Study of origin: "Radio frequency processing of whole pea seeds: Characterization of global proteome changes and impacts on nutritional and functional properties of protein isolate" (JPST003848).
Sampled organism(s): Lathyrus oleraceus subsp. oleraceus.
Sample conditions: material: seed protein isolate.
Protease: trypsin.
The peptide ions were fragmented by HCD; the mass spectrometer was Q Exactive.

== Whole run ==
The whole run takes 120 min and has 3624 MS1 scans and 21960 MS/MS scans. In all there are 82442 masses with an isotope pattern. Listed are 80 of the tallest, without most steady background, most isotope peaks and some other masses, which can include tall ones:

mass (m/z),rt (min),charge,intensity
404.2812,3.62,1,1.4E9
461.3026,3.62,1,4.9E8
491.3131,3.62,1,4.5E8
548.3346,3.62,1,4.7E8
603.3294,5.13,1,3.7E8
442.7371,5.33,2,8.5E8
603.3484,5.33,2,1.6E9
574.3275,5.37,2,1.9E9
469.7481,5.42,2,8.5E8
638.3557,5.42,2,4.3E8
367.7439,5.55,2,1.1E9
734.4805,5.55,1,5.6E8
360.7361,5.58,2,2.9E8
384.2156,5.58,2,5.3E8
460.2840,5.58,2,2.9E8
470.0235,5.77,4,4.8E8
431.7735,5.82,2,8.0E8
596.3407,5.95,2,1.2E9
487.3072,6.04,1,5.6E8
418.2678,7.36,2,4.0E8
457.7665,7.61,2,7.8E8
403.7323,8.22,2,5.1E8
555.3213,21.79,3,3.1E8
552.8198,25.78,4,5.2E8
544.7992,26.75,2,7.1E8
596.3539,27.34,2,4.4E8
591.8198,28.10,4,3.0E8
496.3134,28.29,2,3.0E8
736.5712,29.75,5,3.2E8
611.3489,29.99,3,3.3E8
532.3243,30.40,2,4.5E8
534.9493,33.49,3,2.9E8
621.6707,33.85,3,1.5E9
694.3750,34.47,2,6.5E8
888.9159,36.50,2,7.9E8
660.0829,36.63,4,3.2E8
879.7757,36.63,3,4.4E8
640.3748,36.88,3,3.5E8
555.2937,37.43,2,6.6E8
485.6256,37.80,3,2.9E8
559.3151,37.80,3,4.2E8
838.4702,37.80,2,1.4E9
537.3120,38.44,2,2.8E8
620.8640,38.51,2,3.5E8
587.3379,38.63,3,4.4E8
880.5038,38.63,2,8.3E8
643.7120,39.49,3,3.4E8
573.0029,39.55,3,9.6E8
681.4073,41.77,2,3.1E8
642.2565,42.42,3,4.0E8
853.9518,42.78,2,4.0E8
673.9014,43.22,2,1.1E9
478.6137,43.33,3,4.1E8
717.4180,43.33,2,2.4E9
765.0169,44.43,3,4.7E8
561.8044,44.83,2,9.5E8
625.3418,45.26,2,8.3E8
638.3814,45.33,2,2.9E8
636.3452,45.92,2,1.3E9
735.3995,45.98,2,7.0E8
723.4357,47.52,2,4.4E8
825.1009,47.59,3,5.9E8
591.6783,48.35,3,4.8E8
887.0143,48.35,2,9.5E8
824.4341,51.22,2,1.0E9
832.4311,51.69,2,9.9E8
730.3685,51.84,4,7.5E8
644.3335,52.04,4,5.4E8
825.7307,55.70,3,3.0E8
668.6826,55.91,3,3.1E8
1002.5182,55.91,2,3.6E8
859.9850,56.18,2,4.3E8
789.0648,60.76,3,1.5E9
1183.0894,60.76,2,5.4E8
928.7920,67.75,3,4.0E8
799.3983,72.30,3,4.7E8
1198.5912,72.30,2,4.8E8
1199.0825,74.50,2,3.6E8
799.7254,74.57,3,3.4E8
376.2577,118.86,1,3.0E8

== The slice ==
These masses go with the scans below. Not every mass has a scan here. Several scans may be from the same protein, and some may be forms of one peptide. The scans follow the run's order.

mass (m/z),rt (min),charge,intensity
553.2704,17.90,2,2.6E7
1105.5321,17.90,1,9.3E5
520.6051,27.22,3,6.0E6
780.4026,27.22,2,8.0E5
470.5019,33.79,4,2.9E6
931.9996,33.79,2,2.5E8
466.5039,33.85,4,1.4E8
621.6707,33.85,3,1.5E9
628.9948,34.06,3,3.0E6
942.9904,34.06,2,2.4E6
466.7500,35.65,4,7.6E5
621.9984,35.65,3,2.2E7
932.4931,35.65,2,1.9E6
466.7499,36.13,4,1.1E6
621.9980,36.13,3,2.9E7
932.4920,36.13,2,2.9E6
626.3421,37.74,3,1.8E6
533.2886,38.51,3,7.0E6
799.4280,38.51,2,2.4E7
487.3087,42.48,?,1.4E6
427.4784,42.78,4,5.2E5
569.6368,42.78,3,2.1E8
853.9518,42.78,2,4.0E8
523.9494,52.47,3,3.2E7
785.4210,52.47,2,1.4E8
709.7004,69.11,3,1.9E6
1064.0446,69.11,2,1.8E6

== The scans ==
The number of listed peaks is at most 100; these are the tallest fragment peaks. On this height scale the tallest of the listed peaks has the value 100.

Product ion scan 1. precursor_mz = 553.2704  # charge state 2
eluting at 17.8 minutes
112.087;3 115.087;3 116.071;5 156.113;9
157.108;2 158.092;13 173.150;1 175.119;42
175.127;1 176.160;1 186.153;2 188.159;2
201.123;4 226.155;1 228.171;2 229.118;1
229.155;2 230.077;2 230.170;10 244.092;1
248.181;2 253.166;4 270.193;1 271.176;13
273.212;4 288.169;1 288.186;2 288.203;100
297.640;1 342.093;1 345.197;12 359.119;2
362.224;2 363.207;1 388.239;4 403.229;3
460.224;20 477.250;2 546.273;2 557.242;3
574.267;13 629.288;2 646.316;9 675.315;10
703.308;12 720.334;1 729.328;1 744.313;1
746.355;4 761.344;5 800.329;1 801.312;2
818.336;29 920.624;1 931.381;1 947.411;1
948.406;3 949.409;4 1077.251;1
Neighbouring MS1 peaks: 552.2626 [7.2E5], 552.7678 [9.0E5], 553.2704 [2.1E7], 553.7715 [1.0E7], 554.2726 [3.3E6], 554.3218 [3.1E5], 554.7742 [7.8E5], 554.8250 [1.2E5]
Proposed sequence: (tmt)-DDNEDLR, probability 0.99
Matched peaks: y1 = 175.119; y2 = 288.203; y3 = 403.229; y5 = 646.316; y6 = 761.344; b1 = 345.197; b2 = 460.224; b3 = 574.267; b4 = 703.308; b5 = 818.336; y1-H2O = 157.108; y1-NH3 = 158.092; y2-H2O = 270.193; y2-NH3 = 271.176; y5-NH3 = 629.288; y6-NH3 = 744.313; b3-NH3 = 557.242; b5-H2O = 800.329; b5-NH3 = 801.312; a3 = 546.273; a4 = 675.315; internal DL-CO = 201.123; internal DL = 229.118; internal DN = 230.077; internal NE = 244.092; internal DNE = 359.119; immonium R-NH3 = 112.087; whole tag = 230.170

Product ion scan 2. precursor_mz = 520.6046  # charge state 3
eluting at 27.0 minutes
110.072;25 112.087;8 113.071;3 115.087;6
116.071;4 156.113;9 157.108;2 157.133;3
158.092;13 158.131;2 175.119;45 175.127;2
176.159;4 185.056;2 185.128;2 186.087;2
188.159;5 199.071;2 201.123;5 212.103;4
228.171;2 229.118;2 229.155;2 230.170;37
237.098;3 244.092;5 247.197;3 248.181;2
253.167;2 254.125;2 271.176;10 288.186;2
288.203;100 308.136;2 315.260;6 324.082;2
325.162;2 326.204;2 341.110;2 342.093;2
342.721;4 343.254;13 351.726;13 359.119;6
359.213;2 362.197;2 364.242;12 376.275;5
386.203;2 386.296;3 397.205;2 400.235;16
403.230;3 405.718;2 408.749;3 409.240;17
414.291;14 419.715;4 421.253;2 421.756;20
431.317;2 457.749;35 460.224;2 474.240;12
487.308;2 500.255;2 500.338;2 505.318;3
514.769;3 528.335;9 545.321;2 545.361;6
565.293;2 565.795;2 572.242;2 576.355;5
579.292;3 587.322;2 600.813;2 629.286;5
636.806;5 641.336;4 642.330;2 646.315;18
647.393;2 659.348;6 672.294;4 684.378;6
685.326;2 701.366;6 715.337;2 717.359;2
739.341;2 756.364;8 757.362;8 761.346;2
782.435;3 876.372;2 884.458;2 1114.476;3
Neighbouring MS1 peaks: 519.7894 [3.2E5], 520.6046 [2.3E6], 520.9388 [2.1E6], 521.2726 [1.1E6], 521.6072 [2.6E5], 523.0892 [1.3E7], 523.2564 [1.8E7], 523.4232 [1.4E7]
Relative to scan 1, the neutral mass is about 454.27 Da heavier. The peaks in common include that scan's y1, y2, y3, y5 and y6.
Proposed sequence: (tmt)-LANRDDNEDLR, probability 0.99
Matched peaks: y1 = 175.119; y2 = 288.203; y3 = 403.230; y5 = 646.315; y6 = 761.346; y7 = 876.372; b1 = 343.254; b2 = 414.291; b3 = 528.335; b4²⁺ = 342.721; b5²⁺ = 400.235; b6²⁺ = 457.749; b7²⁺ = 514.769; b8²⁺ = 579.292; b9²⁺ = 636.806; y1-H2O = 157.108; y1-NH3 = 158.092; y2-NH3 = 271.176; y3-NH3 = 386.203; y5-NH3 = 629.286; b5-NH3 = 782.435; a1 = 315.260; a2 = 386.296; a3 = 500.338; internal AN = 186.087; internal DL-CO = 201.123; internal DL = 229.118; internal NE = 244.092; internal DNE-H2O = 341.110; internal DNE = 359.119; immonium R-NH3 = 112.087; whole tag = 230.170

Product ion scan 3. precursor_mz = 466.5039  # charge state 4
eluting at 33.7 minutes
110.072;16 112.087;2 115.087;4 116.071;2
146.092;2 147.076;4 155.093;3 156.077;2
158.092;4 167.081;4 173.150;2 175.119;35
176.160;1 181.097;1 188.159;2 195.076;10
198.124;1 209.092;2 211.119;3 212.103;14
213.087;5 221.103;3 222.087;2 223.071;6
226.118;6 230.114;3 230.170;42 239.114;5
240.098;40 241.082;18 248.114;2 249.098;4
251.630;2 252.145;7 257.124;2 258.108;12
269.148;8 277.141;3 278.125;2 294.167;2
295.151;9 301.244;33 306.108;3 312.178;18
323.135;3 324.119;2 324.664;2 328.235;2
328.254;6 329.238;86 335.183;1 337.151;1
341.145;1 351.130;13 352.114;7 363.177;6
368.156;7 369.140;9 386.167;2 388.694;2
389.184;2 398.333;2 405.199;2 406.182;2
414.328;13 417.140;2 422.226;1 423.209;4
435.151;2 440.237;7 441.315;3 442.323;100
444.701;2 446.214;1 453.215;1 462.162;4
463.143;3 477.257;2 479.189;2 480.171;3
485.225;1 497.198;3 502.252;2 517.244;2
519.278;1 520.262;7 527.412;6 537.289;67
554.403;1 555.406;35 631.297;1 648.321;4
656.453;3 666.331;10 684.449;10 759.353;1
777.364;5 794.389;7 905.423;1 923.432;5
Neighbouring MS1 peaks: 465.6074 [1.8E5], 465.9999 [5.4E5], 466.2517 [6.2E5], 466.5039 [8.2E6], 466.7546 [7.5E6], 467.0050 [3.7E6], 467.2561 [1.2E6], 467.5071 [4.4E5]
Proposed sequence: (tmt)-VLLEQQEQEPQHR, probability 0.99
Matched peaks: y1 = 175.119; y2 = 312.178; y3 = 440.237; y4 = 537.289; y4²⁺ = 269.148; y5 = 666.331; y6 = 794.389; y7 = 923.432; b1 = 329.238; b2 = 442.323; b3 = 555.406; b4 = 684.449; y1-NH3 = 158.092; y2-H2O = 294.167; y2-NH3 = 295.151; y3-H2O = 422.226; y3-NH3 = 423.209; y4-H2O = 519.278; y4-NH3 = 520.262; y5-H2O = 648.321; y5-H2O²⁺ = 324.664; y6-NH3 = 777.364; y6-H2O²⁺ = 388.694; y6-NH3²⁺ = 389.184; y7-H2O = 905.423; y7-H2O²⁺ = 453.215; y8-H2O²⁺ = 517.244; a1 = 301.244; a2 = 414.328; a3 = 527.412; a4 = 656.453; internal PQ-CO = 198.124; internal PQ = 226.118; internal EQ-CO = 230.114; internal EQ-H2O = 240.098; internal QQ = 257.124; internal EQ = 258.108; internal PQH = 363.177; internal EQQ-H2O = 368.156; internal EQQ = 386.167; immonium H = 110.072; immonium R-NH3 = 112.087; whole tag = 230.170

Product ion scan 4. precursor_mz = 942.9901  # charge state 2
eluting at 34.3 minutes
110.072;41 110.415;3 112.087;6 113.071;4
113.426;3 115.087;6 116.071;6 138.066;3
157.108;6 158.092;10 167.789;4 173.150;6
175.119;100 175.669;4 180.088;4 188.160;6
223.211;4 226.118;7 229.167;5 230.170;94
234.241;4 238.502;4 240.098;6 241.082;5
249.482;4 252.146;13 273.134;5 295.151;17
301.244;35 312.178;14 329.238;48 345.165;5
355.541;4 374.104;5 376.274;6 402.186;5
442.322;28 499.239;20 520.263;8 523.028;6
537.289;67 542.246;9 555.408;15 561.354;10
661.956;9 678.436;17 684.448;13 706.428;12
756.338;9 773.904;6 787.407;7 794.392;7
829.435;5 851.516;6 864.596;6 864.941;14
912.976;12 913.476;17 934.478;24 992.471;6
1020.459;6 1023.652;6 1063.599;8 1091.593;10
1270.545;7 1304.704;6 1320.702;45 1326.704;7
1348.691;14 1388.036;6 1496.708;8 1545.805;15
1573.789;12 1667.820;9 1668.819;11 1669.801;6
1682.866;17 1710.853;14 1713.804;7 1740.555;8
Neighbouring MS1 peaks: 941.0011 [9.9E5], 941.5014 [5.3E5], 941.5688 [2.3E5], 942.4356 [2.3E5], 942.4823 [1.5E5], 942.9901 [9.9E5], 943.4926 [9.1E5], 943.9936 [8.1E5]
Against scan 3, this peptide measures about 21.98 Da heavier. Shared peaks include scan 3's b1, b2, b3, b4, y1, y2, y4 and y6.
Proposed sequence: (tmt)-VLLEQQEQEPQHR + a sodium ion in place of a proton (+21.982 Da) (site open), probability 0.90
Matched peaks: y1 = 175.119; y2 = 312.178; y4 = 537.289; y6 = 794.392; b1 = 329.238; b2 = 442.322; b3 = 555.408; b4 = 684.448; b7 = 1091.593; b9 = 1348.691; b11 = 1573.789; b12 = 1710.853; y1-H2O = 157.108; y1-NH3 = 158.092; y2-NH3 = 295.151; y4-NH3 = 520.263; a1 = 301.244; a7 = 1063.599; a9 = 1320.702; a11 = 1545.805; a12 = 1682.866; p-NH3²⁺ = 934.478; internal PQ = 226.118; immonium H = 110.072; immonium R-NH3 = 112.087; whole tag = 230.170

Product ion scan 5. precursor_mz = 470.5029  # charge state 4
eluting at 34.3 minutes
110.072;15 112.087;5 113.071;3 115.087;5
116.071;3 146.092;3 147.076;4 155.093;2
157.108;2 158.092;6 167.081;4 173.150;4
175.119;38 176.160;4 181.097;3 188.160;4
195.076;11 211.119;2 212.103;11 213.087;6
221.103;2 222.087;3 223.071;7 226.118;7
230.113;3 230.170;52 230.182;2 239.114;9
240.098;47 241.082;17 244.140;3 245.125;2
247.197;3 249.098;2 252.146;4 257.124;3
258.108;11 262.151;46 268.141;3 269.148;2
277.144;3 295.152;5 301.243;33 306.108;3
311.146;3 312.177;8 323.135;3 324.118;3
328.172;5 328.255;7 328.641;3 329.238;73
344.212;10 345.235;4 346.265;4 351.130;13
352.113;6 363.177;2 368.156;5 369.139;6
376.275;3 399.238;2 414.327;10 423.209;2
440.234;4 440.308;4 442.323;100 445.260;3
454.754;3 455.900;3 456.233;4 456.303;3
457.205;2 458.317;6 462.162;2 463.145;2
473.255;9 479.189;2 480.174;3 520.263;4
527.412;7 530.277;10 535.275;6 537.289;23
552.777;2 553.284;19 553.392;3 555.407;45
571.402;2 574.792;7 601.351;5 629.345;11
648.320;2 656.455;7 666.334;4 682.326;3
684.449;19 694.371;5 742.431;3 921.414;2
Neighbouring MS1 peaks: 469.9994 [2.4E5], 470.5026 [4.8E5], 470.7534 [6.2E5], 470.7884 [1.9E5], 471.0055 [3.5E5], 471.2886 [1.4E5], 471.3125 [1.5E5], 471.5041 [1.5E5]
Proposed sequence: no reliable match

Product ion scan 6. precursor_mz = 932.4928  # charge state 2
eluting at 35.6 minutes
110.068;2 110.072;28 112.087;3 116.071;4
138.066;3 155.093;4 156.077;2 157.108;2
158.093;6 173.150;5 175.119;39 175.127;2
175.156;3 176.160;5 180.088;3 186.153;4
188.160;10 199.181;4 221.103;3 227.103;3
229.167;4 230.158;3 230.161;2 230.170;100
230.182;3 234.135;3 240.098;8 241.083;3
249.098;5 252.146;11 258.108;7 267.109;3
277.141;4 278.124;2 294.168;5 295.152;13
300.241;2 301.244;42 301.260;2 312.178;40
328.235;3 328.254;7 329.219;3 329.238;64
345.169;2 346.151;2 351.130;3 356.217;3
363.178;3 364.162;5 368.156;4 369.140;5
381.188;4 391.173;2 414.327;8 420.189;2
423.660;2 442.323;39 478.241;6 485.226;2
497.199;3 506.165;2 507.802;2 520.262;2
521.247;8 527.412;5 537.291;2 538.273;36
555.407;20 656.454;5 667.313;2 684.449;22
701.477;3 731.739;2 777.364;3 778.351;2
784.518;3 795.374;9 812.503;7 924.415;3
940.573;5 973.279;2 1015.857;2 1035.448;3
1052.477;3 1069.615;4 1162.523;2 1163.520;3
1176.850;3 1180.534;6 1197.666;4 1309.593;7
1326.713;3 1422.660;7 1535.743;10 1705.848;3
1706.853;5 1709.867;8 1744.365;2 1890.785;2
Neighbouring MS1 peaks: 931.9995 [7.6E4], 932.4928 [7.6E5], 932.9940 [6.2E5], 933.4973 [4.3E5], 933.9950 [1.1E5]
Relative to scan 3, this peptide measures about 0.98 Da heavier. The peaks in common include scan 3's b1, b2, b3, b4, y1 and y2. Moved by the same mass: that scan's y4 to 538.273, y5 to 667.313, y6 to 795.374, y7 to 924.415.
Proposed sequence: (tmt)-VLLEQQEQEPQ(deam)HR, probability 0.99
Matched peaks: y1 = 175.119; y2 = 312.178; y4 = 538.273; y5 = 667.313; y6 = 795.374; y7 = 924.415; y8 = 1052.477; y9 = 1180.534; y11 = 1422.660; y12 = 1535.743; b1 = 329.238; b2 = 442.323; b3 = 555.407; b4 = 684.449; b5 = 812.503; b6 = 940.573; b7 = 1069.615; b8 = 1197.666; b9 = 1326.713; y1-H2O = 157.108; y1-NH3 = 158.093; y2-H2O = 294.168; y2-NH3 = 295.152; y4-H2O = 520.262; y4-NH3 = 521.247; y6-H2O = 777.364; y6-NH3 = 778.351; y8-NH3 = 1035.448; y9-H2O = 1162.523; a1 = 301.244; a2 = 414.327; a3 = 527.412; a4 = 656.454; a5 = 784.518; internal EP = 227.103; internal EQ-H2O = 240.098; internal EQ = 258.108; internal Q(deam)H = 267.109; internal LLE = 356.217; internal PQ(deam)H = 364.162; immonium H = 110.072; immonium R-NH3 = 112.087; whole tag = 230.170; y9-H2O iso1 = 1163.520

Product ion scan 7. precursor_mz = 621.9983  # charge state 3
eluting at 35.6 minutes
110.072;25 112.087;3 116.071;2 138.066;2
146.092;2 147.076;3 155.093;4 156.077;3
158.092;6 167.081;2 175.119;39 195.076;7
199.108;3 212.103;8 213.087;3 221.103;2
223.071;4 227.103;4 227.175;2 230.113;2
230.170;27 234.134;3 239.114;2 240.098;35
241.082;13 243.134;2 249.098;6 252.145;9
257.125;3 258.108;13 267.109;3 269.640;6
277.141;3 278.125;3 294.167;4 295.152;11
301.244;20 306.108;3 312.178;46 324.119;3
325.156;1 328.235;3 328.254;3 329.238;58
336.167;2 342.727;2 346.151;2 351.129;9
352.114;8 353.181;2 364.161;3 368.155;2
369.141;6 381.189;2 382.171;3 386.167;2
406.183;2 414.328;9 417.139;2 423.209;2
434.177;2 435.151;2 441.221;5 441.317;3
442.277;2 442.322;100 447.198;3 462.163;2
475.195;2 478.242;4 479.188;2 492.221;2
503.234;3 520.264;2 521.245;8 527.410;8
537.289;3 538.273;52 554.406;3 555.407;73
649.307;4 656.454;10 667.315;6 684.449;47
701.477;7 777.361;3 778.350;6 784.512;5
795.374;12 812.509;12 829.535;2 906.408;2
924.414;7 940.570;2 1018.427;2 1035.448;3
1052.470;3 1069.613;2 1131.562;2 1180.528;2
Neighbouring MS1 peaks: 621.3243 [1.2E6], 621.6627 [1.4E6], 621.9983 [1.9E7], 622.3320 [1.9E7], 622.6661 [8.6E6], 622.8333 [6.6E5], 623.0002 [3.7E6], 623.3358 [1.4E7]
The same neutral mass as scan 6, at another charge and at about the same time. The peaks in common include that scan's y1, y2, y4, y5, y6, y7, y8 and y9.
Proposed sequence: (tmt)-VLLEQQEQEPQ(deam)HR, probability 0.99
Matched peaks: y1 = 175.119; y2 = 312.178; y3 = 441.221; y4 = 538.273; y4²⁺ = 269.640; y5 = 667.315; y6 = 795.374; y7 = 924.414; y8 = 1052.470; y9 = 1180.528; b1 = 329.238; b2 = 442.322; b3 = 555.407; b4 = 684.449; b5 = 812.509; b6 = 940.570; b7 = 1069.613; y1-NH3 = 158.092; y2-H2O = 294.167; y2-NH3 = 295.152; y3-H2O = 423.209; y4-H2O = 520.264; y4-NH3 = 521.245; y5-H2O = 649.307; y5-H2O²⁺ = 325.156; y6-H2O = 777.361; y6-NH3 = 778.350; y7-H2O = 906.408; y8-NH3 = 1035.448; a1 = 301.244; a2 = 414.328; a3 = 527.410; a4 = 656.454; a5 = 784.512; internal EP-CO = 199.108; internal EP = 227.103; internal LL = 227.175; internal EQ-CO = 230.113; internal Q(deam)H-CO = 239.114; internal EQ-H2O = 240.098; internal LE = 243.134; internal QQ = 257.125; internal EQ = 258.108; internal Q(deam)H = 267.109; internal PQ(deam)H = 364.161; internal EQQ-H2O = 368.155; internal EQQ = 386.167; immonium H = 110.072; immonium R-NH3 = 112.087; whole tag = 230.170

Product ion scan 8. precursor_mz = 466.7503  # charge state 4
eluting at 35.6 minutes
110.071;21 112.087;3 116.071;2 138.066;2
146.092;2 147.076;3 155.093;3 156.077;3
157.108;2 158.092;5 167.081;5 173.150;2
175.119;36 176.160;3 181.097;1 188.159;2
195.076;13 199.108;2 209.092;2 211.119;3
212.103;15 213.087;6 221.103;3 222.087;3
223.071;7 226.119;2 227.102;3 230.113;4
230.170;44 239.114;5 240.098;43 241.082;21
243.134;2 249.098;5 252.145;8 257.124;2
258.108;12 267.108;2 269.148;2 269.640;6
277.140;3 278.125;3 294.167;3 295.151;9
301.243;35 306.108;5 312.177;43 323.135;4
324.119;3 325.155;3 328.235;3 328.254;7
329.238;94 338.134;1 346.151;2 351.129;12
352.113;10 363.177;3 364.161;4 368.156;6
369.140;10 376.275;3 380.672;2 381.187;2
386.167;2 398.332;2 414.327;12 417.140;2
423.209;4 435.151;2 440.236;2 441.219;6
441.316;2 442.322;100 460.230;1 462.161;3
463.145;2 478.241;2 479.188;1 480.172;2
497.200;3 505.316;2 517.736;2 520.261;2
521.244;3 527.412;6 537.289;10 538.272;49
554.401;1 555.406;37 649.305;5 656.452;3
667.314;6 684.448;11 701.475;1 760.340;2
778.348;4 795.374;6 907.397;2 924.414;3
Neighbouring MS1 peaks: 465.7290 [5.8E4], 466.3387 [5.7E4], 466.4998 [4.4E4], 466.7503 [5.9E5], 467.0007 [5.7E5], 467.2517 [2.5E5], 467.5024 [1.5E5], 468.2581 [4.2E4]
The same neutral mass as scan 7, at another charge and at about the same time. Shared peaks include scan 7's y1, y2, y3, y4, y4²⁺, y5, y6 and y7.
Proposed sequence: (tmt)-VLLEQQEQEPQ(deam)HR, probability 0.98
Matched peaks: y1 = 175.119; y2 = 312.177; y3 = 441.219; y4 = 538.272; y4²⁺ = 269.640; y5 = 667.314; y6 = 795.374; y7 = 924.414; b1 = 329.238; b2 = 442.322; b3 = 555.406; b4 = 684.448; y1-H2O = 157.108; y1-NH3 = 158.092; y2-H2O = 294.167; y2-NH3 = 295.151; y3-H2O = 423.209; y4-H2O = 520.261; y4-NH3 = 521.244; y5-H2O = 649.305; y5-H2O²⁺ = 325.155; y6-NH3 = 778.348; y7-NH3 = 907.397; y8-H2O²⁺ = 517.736; a1 = 301.243; a2 = 414.327; a3 = 527.412; a4 = 656.452; internal EP-CO = 199.108; internal EP-H2O = 209.092; internal EP = 227.102; internal EQ-CO = 230.113; internal Q(deam)H-CO = 239.114; internal EQ-H2O = 240.098; internal LE = 243.134; internal QQ = 257.124; internal EQ = 258.108; internal Q(deam)H = 267.108; internal PQ(deam)H = 364.161; internal EQQ-H2O = 368.156; internal EQQ = 386.167; immonium H = 110.071; immonium R-NH3 = 112.087; whole tag = 230.170

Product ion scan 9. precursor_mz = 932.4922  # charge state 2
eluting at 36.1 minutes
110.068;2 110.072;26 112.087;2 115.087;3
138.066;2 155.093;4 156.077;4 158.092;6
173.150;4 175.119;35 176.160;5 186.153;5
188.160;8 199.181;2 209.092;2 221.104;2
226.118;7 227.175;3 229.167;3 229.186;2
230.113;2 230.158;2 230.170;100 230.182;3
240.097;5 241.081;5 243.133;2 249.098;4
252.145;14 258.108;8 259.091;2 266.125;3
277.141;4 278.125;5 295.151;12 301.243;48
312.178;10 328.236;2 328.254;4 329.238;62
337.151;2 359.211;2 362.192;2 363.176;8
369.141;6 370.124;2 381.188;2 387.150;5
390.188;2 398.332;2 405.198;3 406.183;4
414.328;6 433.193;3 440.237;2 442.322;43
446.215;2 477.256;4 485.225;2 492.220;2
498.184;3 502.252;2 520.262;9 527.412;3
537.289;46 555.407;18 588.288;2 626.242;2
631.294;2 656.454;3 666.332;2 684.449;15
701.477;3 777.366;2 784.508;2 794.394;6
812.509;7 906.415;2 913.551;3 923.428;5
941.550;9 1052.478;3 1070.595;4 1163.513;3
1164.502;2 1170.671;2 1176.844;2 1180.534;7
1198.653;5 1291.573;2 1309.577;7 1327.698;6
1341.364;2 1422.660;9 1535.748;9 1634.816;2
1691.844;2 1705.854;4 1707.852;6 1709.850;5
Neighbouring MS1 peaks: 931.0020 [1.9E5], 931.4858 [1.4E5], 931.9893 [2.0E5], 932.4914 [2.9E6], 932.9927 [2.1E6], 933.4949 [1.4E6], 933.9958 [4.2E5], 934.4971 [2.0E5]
Same precursor as scan 6. A modification may sit on another residue here, which would move the fragments between the two sites. Recurring here: that scan's b4, b5, y1, y2, y8, y9, y11 and y12.
Proposed sequence: (tmt)-VLLEQQ(deam)EQEPQHR, probability 0.99
Matched peaks: y1 = 175.119; y2 = 312.178; y3 = 440.237; y4 = 537.289; y5 = 666.332; y6 = 794.394; y7 = 923.428; y8 = 1052.478; y9 = 1180.534; y10 = 1309.577; y11 = 1422.660; y12 = 1535.748; b1 = 329.238; b2 = 442.322; b3 = 555.407; b4 = 684.449; b5 = 812.509; b6 = 941.550; b7 = 1070.595; b8 = 1198.653; b9 = 1327.698; y1-NH3 = 158.092; y2-NH3 = 295.151; y4-NH3 = 520.262; y6-NH3 = 777.366; y7-NH3 = 906.415; y9-NH3 = 1163.513; y10-H2O = 1291.573; a1 = 301.243; a2 = 414.328; a3 = 527.412; a4 = 656.454; a5 = 784.508; a6 = 913.551; internal LL-CO = 199.181; internal PQ = 226.118; internal LL = 227.175; internal EQ-CO = 230.113; internal EQ-H2O = 240.097; internal Q(deam)E-H2O = 241.081; internal LE = 243.133; internal EQ = 258.108; internal Q(deam)E = 259.091; internal QH = 266.125; internal PQH = 363.176; internal EQQ(deam)-H2O = 369.141; internal EQQ(deam) = 387.150; internal EPQH = 492.220; immonium H = 110.072; immonium R-NH3 = 112.087; whole tag = 230.170

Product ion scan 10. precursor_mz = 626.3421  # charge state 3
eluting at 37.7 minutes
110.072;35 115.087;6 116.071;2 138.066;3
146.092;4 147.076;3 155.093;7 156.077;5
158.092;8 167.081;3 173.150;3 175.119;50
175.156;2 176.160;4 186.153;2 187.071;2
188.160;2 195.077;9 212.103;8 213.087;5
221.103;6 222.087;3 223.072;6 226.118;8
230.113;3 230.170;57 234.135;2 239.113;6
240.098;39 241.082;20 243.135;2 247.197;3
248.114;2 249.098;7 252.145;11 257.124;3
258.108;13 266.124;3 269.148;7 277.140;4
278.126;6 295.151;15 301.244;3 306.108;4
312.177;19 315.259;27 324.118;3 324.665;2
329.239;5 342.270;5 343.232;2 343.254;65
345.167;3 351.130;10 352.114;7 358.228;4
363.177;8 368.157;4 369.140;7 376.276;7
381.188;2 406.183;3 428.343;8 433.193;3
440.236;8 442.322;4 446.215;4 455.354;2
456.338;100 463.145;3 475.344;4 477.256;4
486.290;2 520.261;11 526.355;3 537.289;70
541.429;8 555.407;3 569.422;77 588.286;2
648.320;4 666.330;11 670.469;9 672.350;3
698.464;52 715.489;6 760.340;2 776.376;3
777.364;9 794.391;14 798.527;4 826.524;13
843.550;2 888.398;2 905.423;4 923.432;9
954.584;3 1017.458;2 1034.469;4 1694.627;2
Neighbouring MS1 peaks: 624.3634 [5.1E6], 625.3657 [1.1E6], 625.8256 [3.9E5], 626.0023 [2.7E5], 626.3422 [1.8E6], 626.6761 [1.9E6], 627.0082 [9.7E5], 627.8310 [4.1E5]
Proposed sequence: unknown

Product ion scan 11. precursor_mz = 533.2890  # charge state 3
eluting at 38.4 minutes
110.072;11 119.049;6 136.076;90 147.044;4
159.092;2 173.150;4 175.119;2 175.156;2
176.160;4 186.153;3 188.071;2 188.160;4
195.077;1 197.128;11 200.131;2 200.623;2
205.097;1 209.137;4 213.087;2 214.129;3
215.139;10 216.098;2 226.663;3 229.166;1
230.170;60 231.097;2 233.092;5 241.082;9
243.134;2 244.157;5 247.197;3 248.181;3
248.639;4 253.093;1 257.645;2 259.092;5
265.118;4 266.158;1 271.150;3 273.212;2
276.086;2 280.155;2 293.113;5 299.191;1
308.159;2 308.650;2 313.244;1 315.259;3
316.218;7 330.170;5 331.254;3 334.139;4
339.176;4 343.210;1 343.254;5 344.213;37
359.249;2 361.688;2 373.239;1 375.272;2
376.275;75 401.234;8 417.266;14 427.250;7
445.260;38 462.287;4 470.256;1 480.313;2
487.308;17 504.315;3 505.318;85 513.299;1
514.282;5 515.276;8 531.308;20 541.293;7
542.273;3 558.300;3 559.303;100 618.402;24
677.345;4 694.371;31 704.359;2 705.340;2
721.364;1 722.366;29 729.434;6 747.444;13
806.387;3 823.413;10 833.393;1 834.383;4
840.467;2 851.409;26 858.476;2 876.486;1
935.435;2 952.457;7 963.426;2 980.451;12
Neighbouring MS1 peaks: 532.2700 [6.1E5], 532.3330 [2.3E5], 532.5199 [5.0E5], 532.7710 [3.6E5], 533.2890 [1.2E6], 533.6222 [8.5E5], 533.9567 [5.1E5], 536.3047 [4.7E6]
Proposed sequence: (tmt)-NTNYEEIEK(tmt), probability 0.99
Matched peaks: y1 = 376.275; y2 = 505.318; y3 = 618.402; y4 = 747.444; y5 = 876.486; b1 = 344.213; b2 = 445.260; b3 = 559.303; b4 = 722.366; b5 = 851.409; b6 = 980.451; y1-NH3 = 359.249; y2-H2O = 487.308; y2-H2O²⁺ = 244.157; y4-H2O = 729.434; y5-H2O = 858.476; b2-H2O = 427.250; b3-H2O = 541.293; b3-NH3 = 542.273; b4-H2O = 704.359; b4-NH3 = 705.340; b5-H2O = 833.393; b5-NH3 = 834.383; b6-NH3 = 963.426; a1 = 316.218; a2 = 417.266; a3 = 531.308; a4 = 694.371; a5 = 823.413; a6 = 952.457; internal EI-CO = 215.139; internal TN = 216.098; internal EE-CO = 231.097; internal EE-H2O = 241.082; internal EI = 243.134; internal EE = 259.092; internal YE-CO = 265.118; internal YE = 293.113; immonium Y = 136.076; whole tag = 230.170

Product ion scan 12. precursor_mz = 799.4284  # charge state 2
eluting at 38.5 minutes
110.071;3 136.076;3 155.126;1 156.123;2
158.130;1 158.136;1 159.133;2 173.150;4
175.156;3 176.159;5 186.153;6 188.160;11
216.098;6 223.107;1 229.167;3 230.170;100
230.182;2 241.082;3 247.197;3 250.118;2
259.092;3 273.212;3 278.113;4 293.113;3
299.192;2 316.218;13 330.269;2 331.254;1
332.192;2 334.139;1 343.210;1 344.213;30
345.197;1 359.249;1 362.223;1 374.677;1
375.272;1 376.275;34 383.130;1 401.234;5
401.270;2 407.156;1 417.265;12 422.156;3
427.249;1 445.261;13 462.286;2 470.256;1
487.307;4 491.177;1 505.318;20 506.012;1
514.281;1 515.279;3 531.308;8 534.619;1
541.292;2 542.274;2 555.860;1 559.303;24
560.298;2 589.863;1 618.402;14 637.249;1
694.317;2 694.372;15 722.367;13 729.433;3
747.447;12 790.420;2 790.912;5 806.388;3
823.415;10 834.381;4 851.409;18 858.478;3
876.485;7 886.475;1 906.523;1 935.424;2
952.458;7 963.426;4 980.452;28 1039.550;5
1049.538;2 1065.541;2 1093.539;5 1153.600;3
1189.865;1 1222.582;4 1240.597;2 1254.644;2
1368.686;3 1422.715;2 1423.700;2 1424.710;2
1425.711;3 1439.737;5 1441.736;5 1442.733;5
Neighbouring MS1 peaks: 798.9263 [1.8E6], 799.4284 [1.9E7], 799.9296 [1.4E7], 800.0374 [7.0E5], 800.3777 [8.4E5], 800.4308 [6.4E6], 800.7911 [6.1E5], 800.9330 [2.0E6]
Same neutral mass as scan 11, at another charge and at about the same time. Shared peaks include that scan's b4, b5, b6, y1, y2, y3, y4 and y5.
Proposed sequence: (tmt)-NTNYEEIEK(tmt), probability 0.99
Matched peaks: y1 = 376.275; y2 = 505.318; y3 = 618.402; y4 = 747.447; y5 = 876.485; y6 = 1039.550; y7 = 1153.600; y8 = 1254.644; b1 = 344.213; b2 = 445.261; b3 = 559.303; b4 = 722.367; b5 = 851.409; b6 = 980.452; b7 = 1093.539; b8 = 1222.582; y1-NH3 = 359.249; y2-H2O = 487.307; y4-H2O = 729.433; y5-H2O = 858.478; b2-H2O = 427.249; b3-H2O = 541.292; b3-NH3 = 542.274; b5-NH3 = 834.381; b6-NH3 = 963.426; a1 = 316.218; a2 = 417.265; a3 = 531.308; a4 = 694.372; a5 = 823.415; a6 = 952.458; a7 = 1065.541; p-H2O²⁺ = 790.420; p-NH3²⁺ = 790.912; internal TN = 216.098; internal EE-H2O = 241.082; internal NY-CO = 250.118; internal EE = 259.092; internal NY = 278.113; internal YE = 293.113; internal NYE = 407.156; internal YEE = 422.156; immonium Y = 136.076; whole tag = 230.170

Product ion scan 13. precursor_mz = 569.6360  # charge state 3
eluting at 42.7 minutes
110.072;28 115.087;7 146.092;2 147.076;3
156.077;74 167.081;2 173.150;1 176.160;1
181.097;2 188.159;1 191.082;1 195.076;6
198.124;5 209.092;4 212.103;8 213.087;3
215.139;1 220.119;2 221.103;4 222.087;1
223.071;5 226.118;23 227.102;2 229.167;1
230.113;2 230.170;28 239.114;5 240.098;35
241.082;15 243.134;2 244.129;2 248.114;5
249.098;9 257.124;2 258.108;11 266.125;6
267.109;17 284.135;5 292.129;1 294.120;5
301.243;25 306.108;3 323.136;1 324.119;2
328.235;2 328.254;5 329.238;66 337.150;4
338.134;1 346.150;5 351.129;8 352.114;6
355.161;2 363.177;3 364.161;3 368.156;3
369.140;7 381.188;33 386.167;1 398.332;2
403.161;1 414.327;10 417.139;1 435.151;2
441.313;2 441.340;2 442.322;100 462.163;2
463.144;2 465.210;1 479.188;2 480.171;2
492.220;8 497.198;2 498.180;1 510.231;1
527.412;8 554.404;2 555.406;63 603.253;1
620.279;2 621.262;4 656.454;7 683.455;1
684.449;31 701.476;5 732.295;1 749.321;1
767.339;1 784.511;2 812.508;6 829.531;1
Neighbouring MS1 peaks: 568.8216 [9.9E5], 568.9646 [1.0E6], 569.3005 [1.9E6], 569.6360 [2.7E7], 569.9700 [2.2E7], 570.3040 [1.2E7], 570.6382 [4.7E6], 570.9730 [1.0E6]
Compared with scan 3, this peptide measures about 156.10 Da lighter. Recurring here: that scan's b1, b2, b3 and b4. Moved by the same mass: that scan's y2 to 156.077 (y1 here), y3 to 284.135 (y2 here), y4 to 381.188 (y3 here), y5 to 510.231 (y4 here).
Proposed sequence: (tmt)-VLLEQQEQEPQH, probability 0.99
Matched peaks: y1 = 156.077; y2 = 284.135; y3 = 381.188; y4 = 510.231; b1 = 329.238; b2 = 442.322; b3 = 555.406; b4 = 684.449; b5 = 812.508; y2-H2O = 266.125; y2-NH3 = 267.109; y3-H2O = 363.177; y3-NH3 = 364.161; y4-H2O = 492.220; y5-H2O = 620.279; y5-NH3 = 621.262; y6-H2O = 749.321; a1 = 301.243; a2 = 414.327; a3 = 527.412; a4 = 656.454; a5 = 784.511; internal PQ-CO = 198.124; internal EP-H2O = 209.092; internal LE-CO = 215.139; internal PQ = 226.118; internal EP = 227.102; internal EQ-CO = 230.113; internal EQ-H2O = 240.098; internal LE = 243.134; internal QQ = 257.124; internal EQ = 258.108; internal QEP-H2O = 337.150; internal QEP = 355.161; internal EQQ-H2O = 368.156; internal EQQ = 386.167; immonium H = 110.072; whole tag = 230.170

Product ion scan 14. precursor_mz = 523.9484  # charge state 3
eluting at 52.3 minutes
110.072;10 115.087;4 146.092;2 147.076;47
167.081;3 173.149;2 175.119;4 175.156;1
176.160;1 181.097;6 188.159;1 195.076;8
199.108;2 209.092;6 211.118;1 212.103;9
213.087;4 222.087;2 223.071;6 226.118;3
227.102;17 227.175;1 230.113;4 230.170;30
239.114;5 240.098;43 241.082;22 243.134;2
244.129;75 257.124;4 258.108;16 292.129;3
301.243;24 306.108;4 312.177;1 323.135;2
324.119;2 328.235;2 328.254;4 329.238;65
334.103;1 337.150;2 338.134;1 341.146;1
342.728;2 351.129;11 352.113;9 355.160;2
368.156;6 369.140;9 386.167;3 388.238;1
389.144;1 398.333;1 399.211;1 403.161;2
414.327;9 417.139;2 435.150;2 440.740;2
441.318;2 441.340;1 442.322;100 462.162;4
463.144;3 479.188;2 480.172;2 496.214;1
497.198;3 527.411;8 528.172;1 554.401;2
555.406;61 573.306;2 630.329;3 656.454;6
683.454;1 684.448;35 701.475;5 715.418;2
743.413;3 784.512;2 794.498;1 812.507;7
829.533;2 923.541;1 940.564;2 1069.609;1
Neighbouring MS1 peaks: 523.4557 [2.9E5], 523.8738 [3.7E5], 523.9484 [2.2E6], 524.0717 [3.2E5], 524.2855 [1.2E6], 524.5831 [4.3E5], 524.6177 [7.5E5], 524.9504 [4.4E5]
Relative to scan 13, the neutral mass is about 137.06 Da lighter. Shared peaks include that scan's b1, b2, b3, b4 and b5. Moved by the same mass: scan 13's y2 to 147.076 (y1 here), y3 to 244.129 (y2 here).
Proposed sequence: (tmt)-VLLEQQEQEPQ, probability 0.99
Matched peaks: y1 = 147.076; y2 = 244.129; b1 = 329.238; b2 = 442.322; b3 = 555.406; b4 = 684.448; b5 = 812.507; b6 = 940.564; b7 = 1069.609; y2-H2O = 226.118; y2-NH3 = 227.102; y3-H2O = 355.160; b5-H2O = 794.498; b6-NH3 = 923.541; a1 = 301.243; a2 = 414.327; a3 = 527.411; a4 = 656.454; a5 = 784.512; internal LL = 227.175; internal EQ-CO = 230.113; internal EQ-H2O = 240.098; internal LE = 243.134; internal QQ = 257.124; internal EQ = 258.108; internal EQQ-H2O = 368.156; internal EQQ = 386.167; whole tag = 230.170

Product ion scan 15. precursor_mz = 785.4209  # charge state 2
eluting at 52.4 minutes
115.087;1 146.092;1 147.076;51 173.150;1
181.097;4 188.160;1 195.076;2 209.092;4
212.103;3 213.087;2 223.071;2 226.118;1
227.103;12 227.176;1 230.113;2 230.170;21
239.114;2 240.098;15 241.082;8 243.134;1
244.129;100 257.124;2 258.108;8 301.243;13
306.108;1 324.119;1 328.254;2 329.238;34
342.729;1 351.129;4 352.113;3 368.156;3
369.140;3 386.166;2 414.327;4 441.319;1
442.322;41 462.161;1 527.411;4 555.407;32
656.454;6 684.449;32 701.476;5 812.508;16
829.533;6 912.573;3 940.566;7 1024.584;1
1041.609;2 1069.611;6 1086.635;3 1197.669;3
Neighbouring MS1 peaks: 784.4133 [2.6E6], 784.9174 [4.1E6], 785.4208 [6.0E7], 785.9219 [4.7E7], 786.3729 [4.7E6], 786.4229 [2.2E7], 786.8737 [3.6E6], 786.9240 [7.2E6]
The same neutral mass as scan 14, in a different charge state and at about the same time. The peaks in common include scan 14's b2, b3, b4, b5, b6, b7, y1 and y2.
Proposed sequence: (tmt)-VLLEQQEQEPQ, probability 0.99
Matched peaks: y1 = 147.076; y2 = 244.129; b1 = 329.238; b2 = 442.322; b3 = 555.407; b4 = 684.449; b5 = 812.508; b6 = 940.566; b7 = 1069.611; b8 = 1197.669; y2-H2O = 226.118; y2-NH3 = 227.103; a1 = 301.243; a2 = 414.327; a3 = 527.411; a4 = 656.454; a6 = 912.573; a7 = 1041.609; internal LL = 227.176; internal EQ-CO = 230.113; internal EQ-H2O = 240.098; internal LE = 243.134; internal QQ = 257.124; internal EQ = 258.108; internal EQQ-H2O = 368.156; internal EQQ = 386.166; whole tag = 230.170

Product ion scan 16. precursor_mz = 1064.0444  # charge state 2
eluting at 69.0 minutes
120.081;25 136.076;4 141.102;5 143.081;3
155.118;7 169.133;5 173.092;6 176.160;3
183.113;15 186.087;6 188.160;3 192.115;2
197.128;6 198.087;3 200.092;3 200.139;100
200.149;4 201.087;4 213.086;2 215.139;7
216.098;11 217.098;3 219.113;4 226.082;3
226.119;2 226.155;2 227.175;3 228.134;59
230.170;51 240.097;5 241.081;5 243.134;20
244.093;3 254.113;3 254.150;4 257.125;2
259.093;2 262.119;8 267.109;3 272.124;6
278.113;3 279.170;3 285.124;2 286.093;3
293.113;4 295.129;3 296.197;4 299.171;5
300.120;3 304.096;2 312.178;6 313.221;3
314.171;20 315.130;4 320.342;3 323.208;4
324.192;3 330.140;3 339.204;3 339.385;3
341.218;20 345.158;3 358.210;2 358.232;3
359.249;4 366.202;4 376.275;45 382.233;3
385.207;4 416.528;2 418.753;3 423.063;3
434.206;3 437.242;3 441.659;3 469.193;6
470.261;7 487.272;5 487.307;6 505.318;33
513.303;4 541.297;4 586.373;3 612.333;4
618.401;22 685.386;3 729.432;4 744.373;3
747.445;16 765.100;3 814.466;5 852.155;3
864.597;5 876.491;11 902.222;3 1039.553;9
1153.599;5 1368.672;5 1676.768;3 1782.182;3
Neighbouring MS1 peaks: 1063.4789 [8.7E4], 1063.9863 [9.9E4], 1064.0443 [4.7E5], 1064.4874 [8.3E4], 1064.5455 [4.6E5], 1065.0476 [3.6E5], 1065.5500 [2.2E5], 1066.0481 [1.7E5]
Relative to scan 11, the neutral mass is about 529.23 Da heavier. Recurring here: that scan's y1, y2, y3, y4 and y5.
Proposed sequence: NILEAAFNTNYEEIEK(tmt), probability 0.99
Matched peaks: y1 = 376.275; y2 = 505.318; y3 = 618.401; y4 = 747.445; y5 = 876.491; y6 = 1039.553; y7 = 1153.599; y9 = 1368.672; b2 = 228.134; b3 = 341.218; b4 = 470.261; b5 = 541.297; b6 = 612.333; y1-NH3 = 359.249; y2-H2O = 487.307; y4-H2O = 729.432; b3-H2O = 323.208; b3-NH3 = 324.192; a2 = 200.139; a3 = 313.221; a5 = 513.303; internal AA = 143.081; internal EA-CO = 173.092; internal NT-H2O = 198.087; internal EA = 201.087; internal LE-CO = 215.139; internal NT = 216.098; internal AF = 219.113; internal IL = 227.175; internal EE-H2O = 241.081; internal LE = 243.134; internal EAA-H2O = 254.113; internal EE = 259.093; internal FN = 262.119; internal EAA = 272.124; internal NY = 278.113; internal YE = 293.113; internal LEA = 314.171; internal NTN = 330.140; internal LEAA = 385.207; internal AFNT = 434.206; immonium F = 120.081; immonium Y = 136.076; whole tag = 230.170

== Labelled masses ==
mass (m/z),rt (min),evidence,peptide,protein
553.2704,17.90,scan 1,(tmt)-DDNEDLR,vc-2
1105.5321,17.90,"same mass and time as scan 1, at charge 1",(tmt)-DDNEDLR,vc-2
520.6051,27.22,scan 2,(tmt)-LANRDDNEDLR,vc-2
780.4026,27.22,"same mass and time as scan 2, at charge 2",(tmt)-LANRDDNEDLR,vc-2
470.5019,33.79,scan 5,no label,-
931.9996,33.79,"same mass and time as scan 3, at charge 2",(tmt)-VLLEQQEQEPQHR,vc-2
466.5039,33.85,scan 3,(tmt)-VLLEQQEQEPQHR,vc-2
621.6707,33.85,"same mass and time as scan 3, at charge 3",(tmt)-VLLEQQEQEPQHR,vc-2
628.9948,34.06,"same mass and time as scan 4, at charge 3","(tmt)-VLLEQQEQEPQHR, carrying a sodium ion in place of a proton (+21.982 Da) at an undetermined site",vc-2
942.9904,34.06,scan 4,(tmt)-VLLEQQEQEPQHR with a sodium ion in place of a proton (+21.982 Da); the site is not settled,vc-2
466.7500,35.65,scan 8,(tmt)-VLLEQQEQEPQ(deam)HR,vc-2
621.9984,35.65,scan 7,(tmt)-VLLEQQEQEPQ(deam)HR,vc-2
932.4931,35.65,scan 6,(tmt)-VLLEQQEQEPQ(deam)HR,vc-2
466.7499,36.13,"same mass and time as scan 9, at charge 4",(tmt)-VLLEQQ(deam)EQEPQHR,vc-2
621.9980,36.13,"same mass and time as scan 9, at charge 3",(tmt)-VLLEQQ(deam)EQEPQHR,vc-2
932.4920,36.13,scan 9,(tmt)-VLLEQQ(deam)EQEPQHR,vc-2
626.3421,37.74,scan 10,no label,-
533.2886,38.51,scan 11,(tmt)-NTNYEEIEK(tmt),vc-2
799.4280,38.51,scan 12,(tmt)-NTNYEEIEK(tmt),vc-2
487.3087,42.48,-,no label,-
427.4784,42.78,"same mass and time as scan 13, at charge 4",(tmt)-VLLEQQEQEPQH,vc-2
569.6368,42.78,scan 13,(tmt)-VLLEQQEQEPQH,vc-2
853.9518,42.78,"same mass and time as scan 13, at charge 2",(tmt)-VLLEQQEQEPQH,vc-2
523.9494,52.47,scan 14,(tmt)-VLLEQQEQEPQ,vc-2
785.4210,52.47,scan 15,(tmt)-VLLEQQEQEPQ,vc-2
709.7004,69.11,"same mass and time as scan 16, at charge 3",NILEAAFNTNYEEIEK(tmt),vc-2
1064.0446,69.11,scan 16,NILEAAFNTNYEEIEK(tmt),vc-2

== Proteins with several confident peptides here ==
- Scans 1, 2, 3, 4, 6, 7, 8, 9, 11, 12, 13, 14, 15 and 16: 7 peptides of Vicilin 47k (vc-2, D3VNE2). These scans cover residues 131-141 and 176-204 of its 438 residues.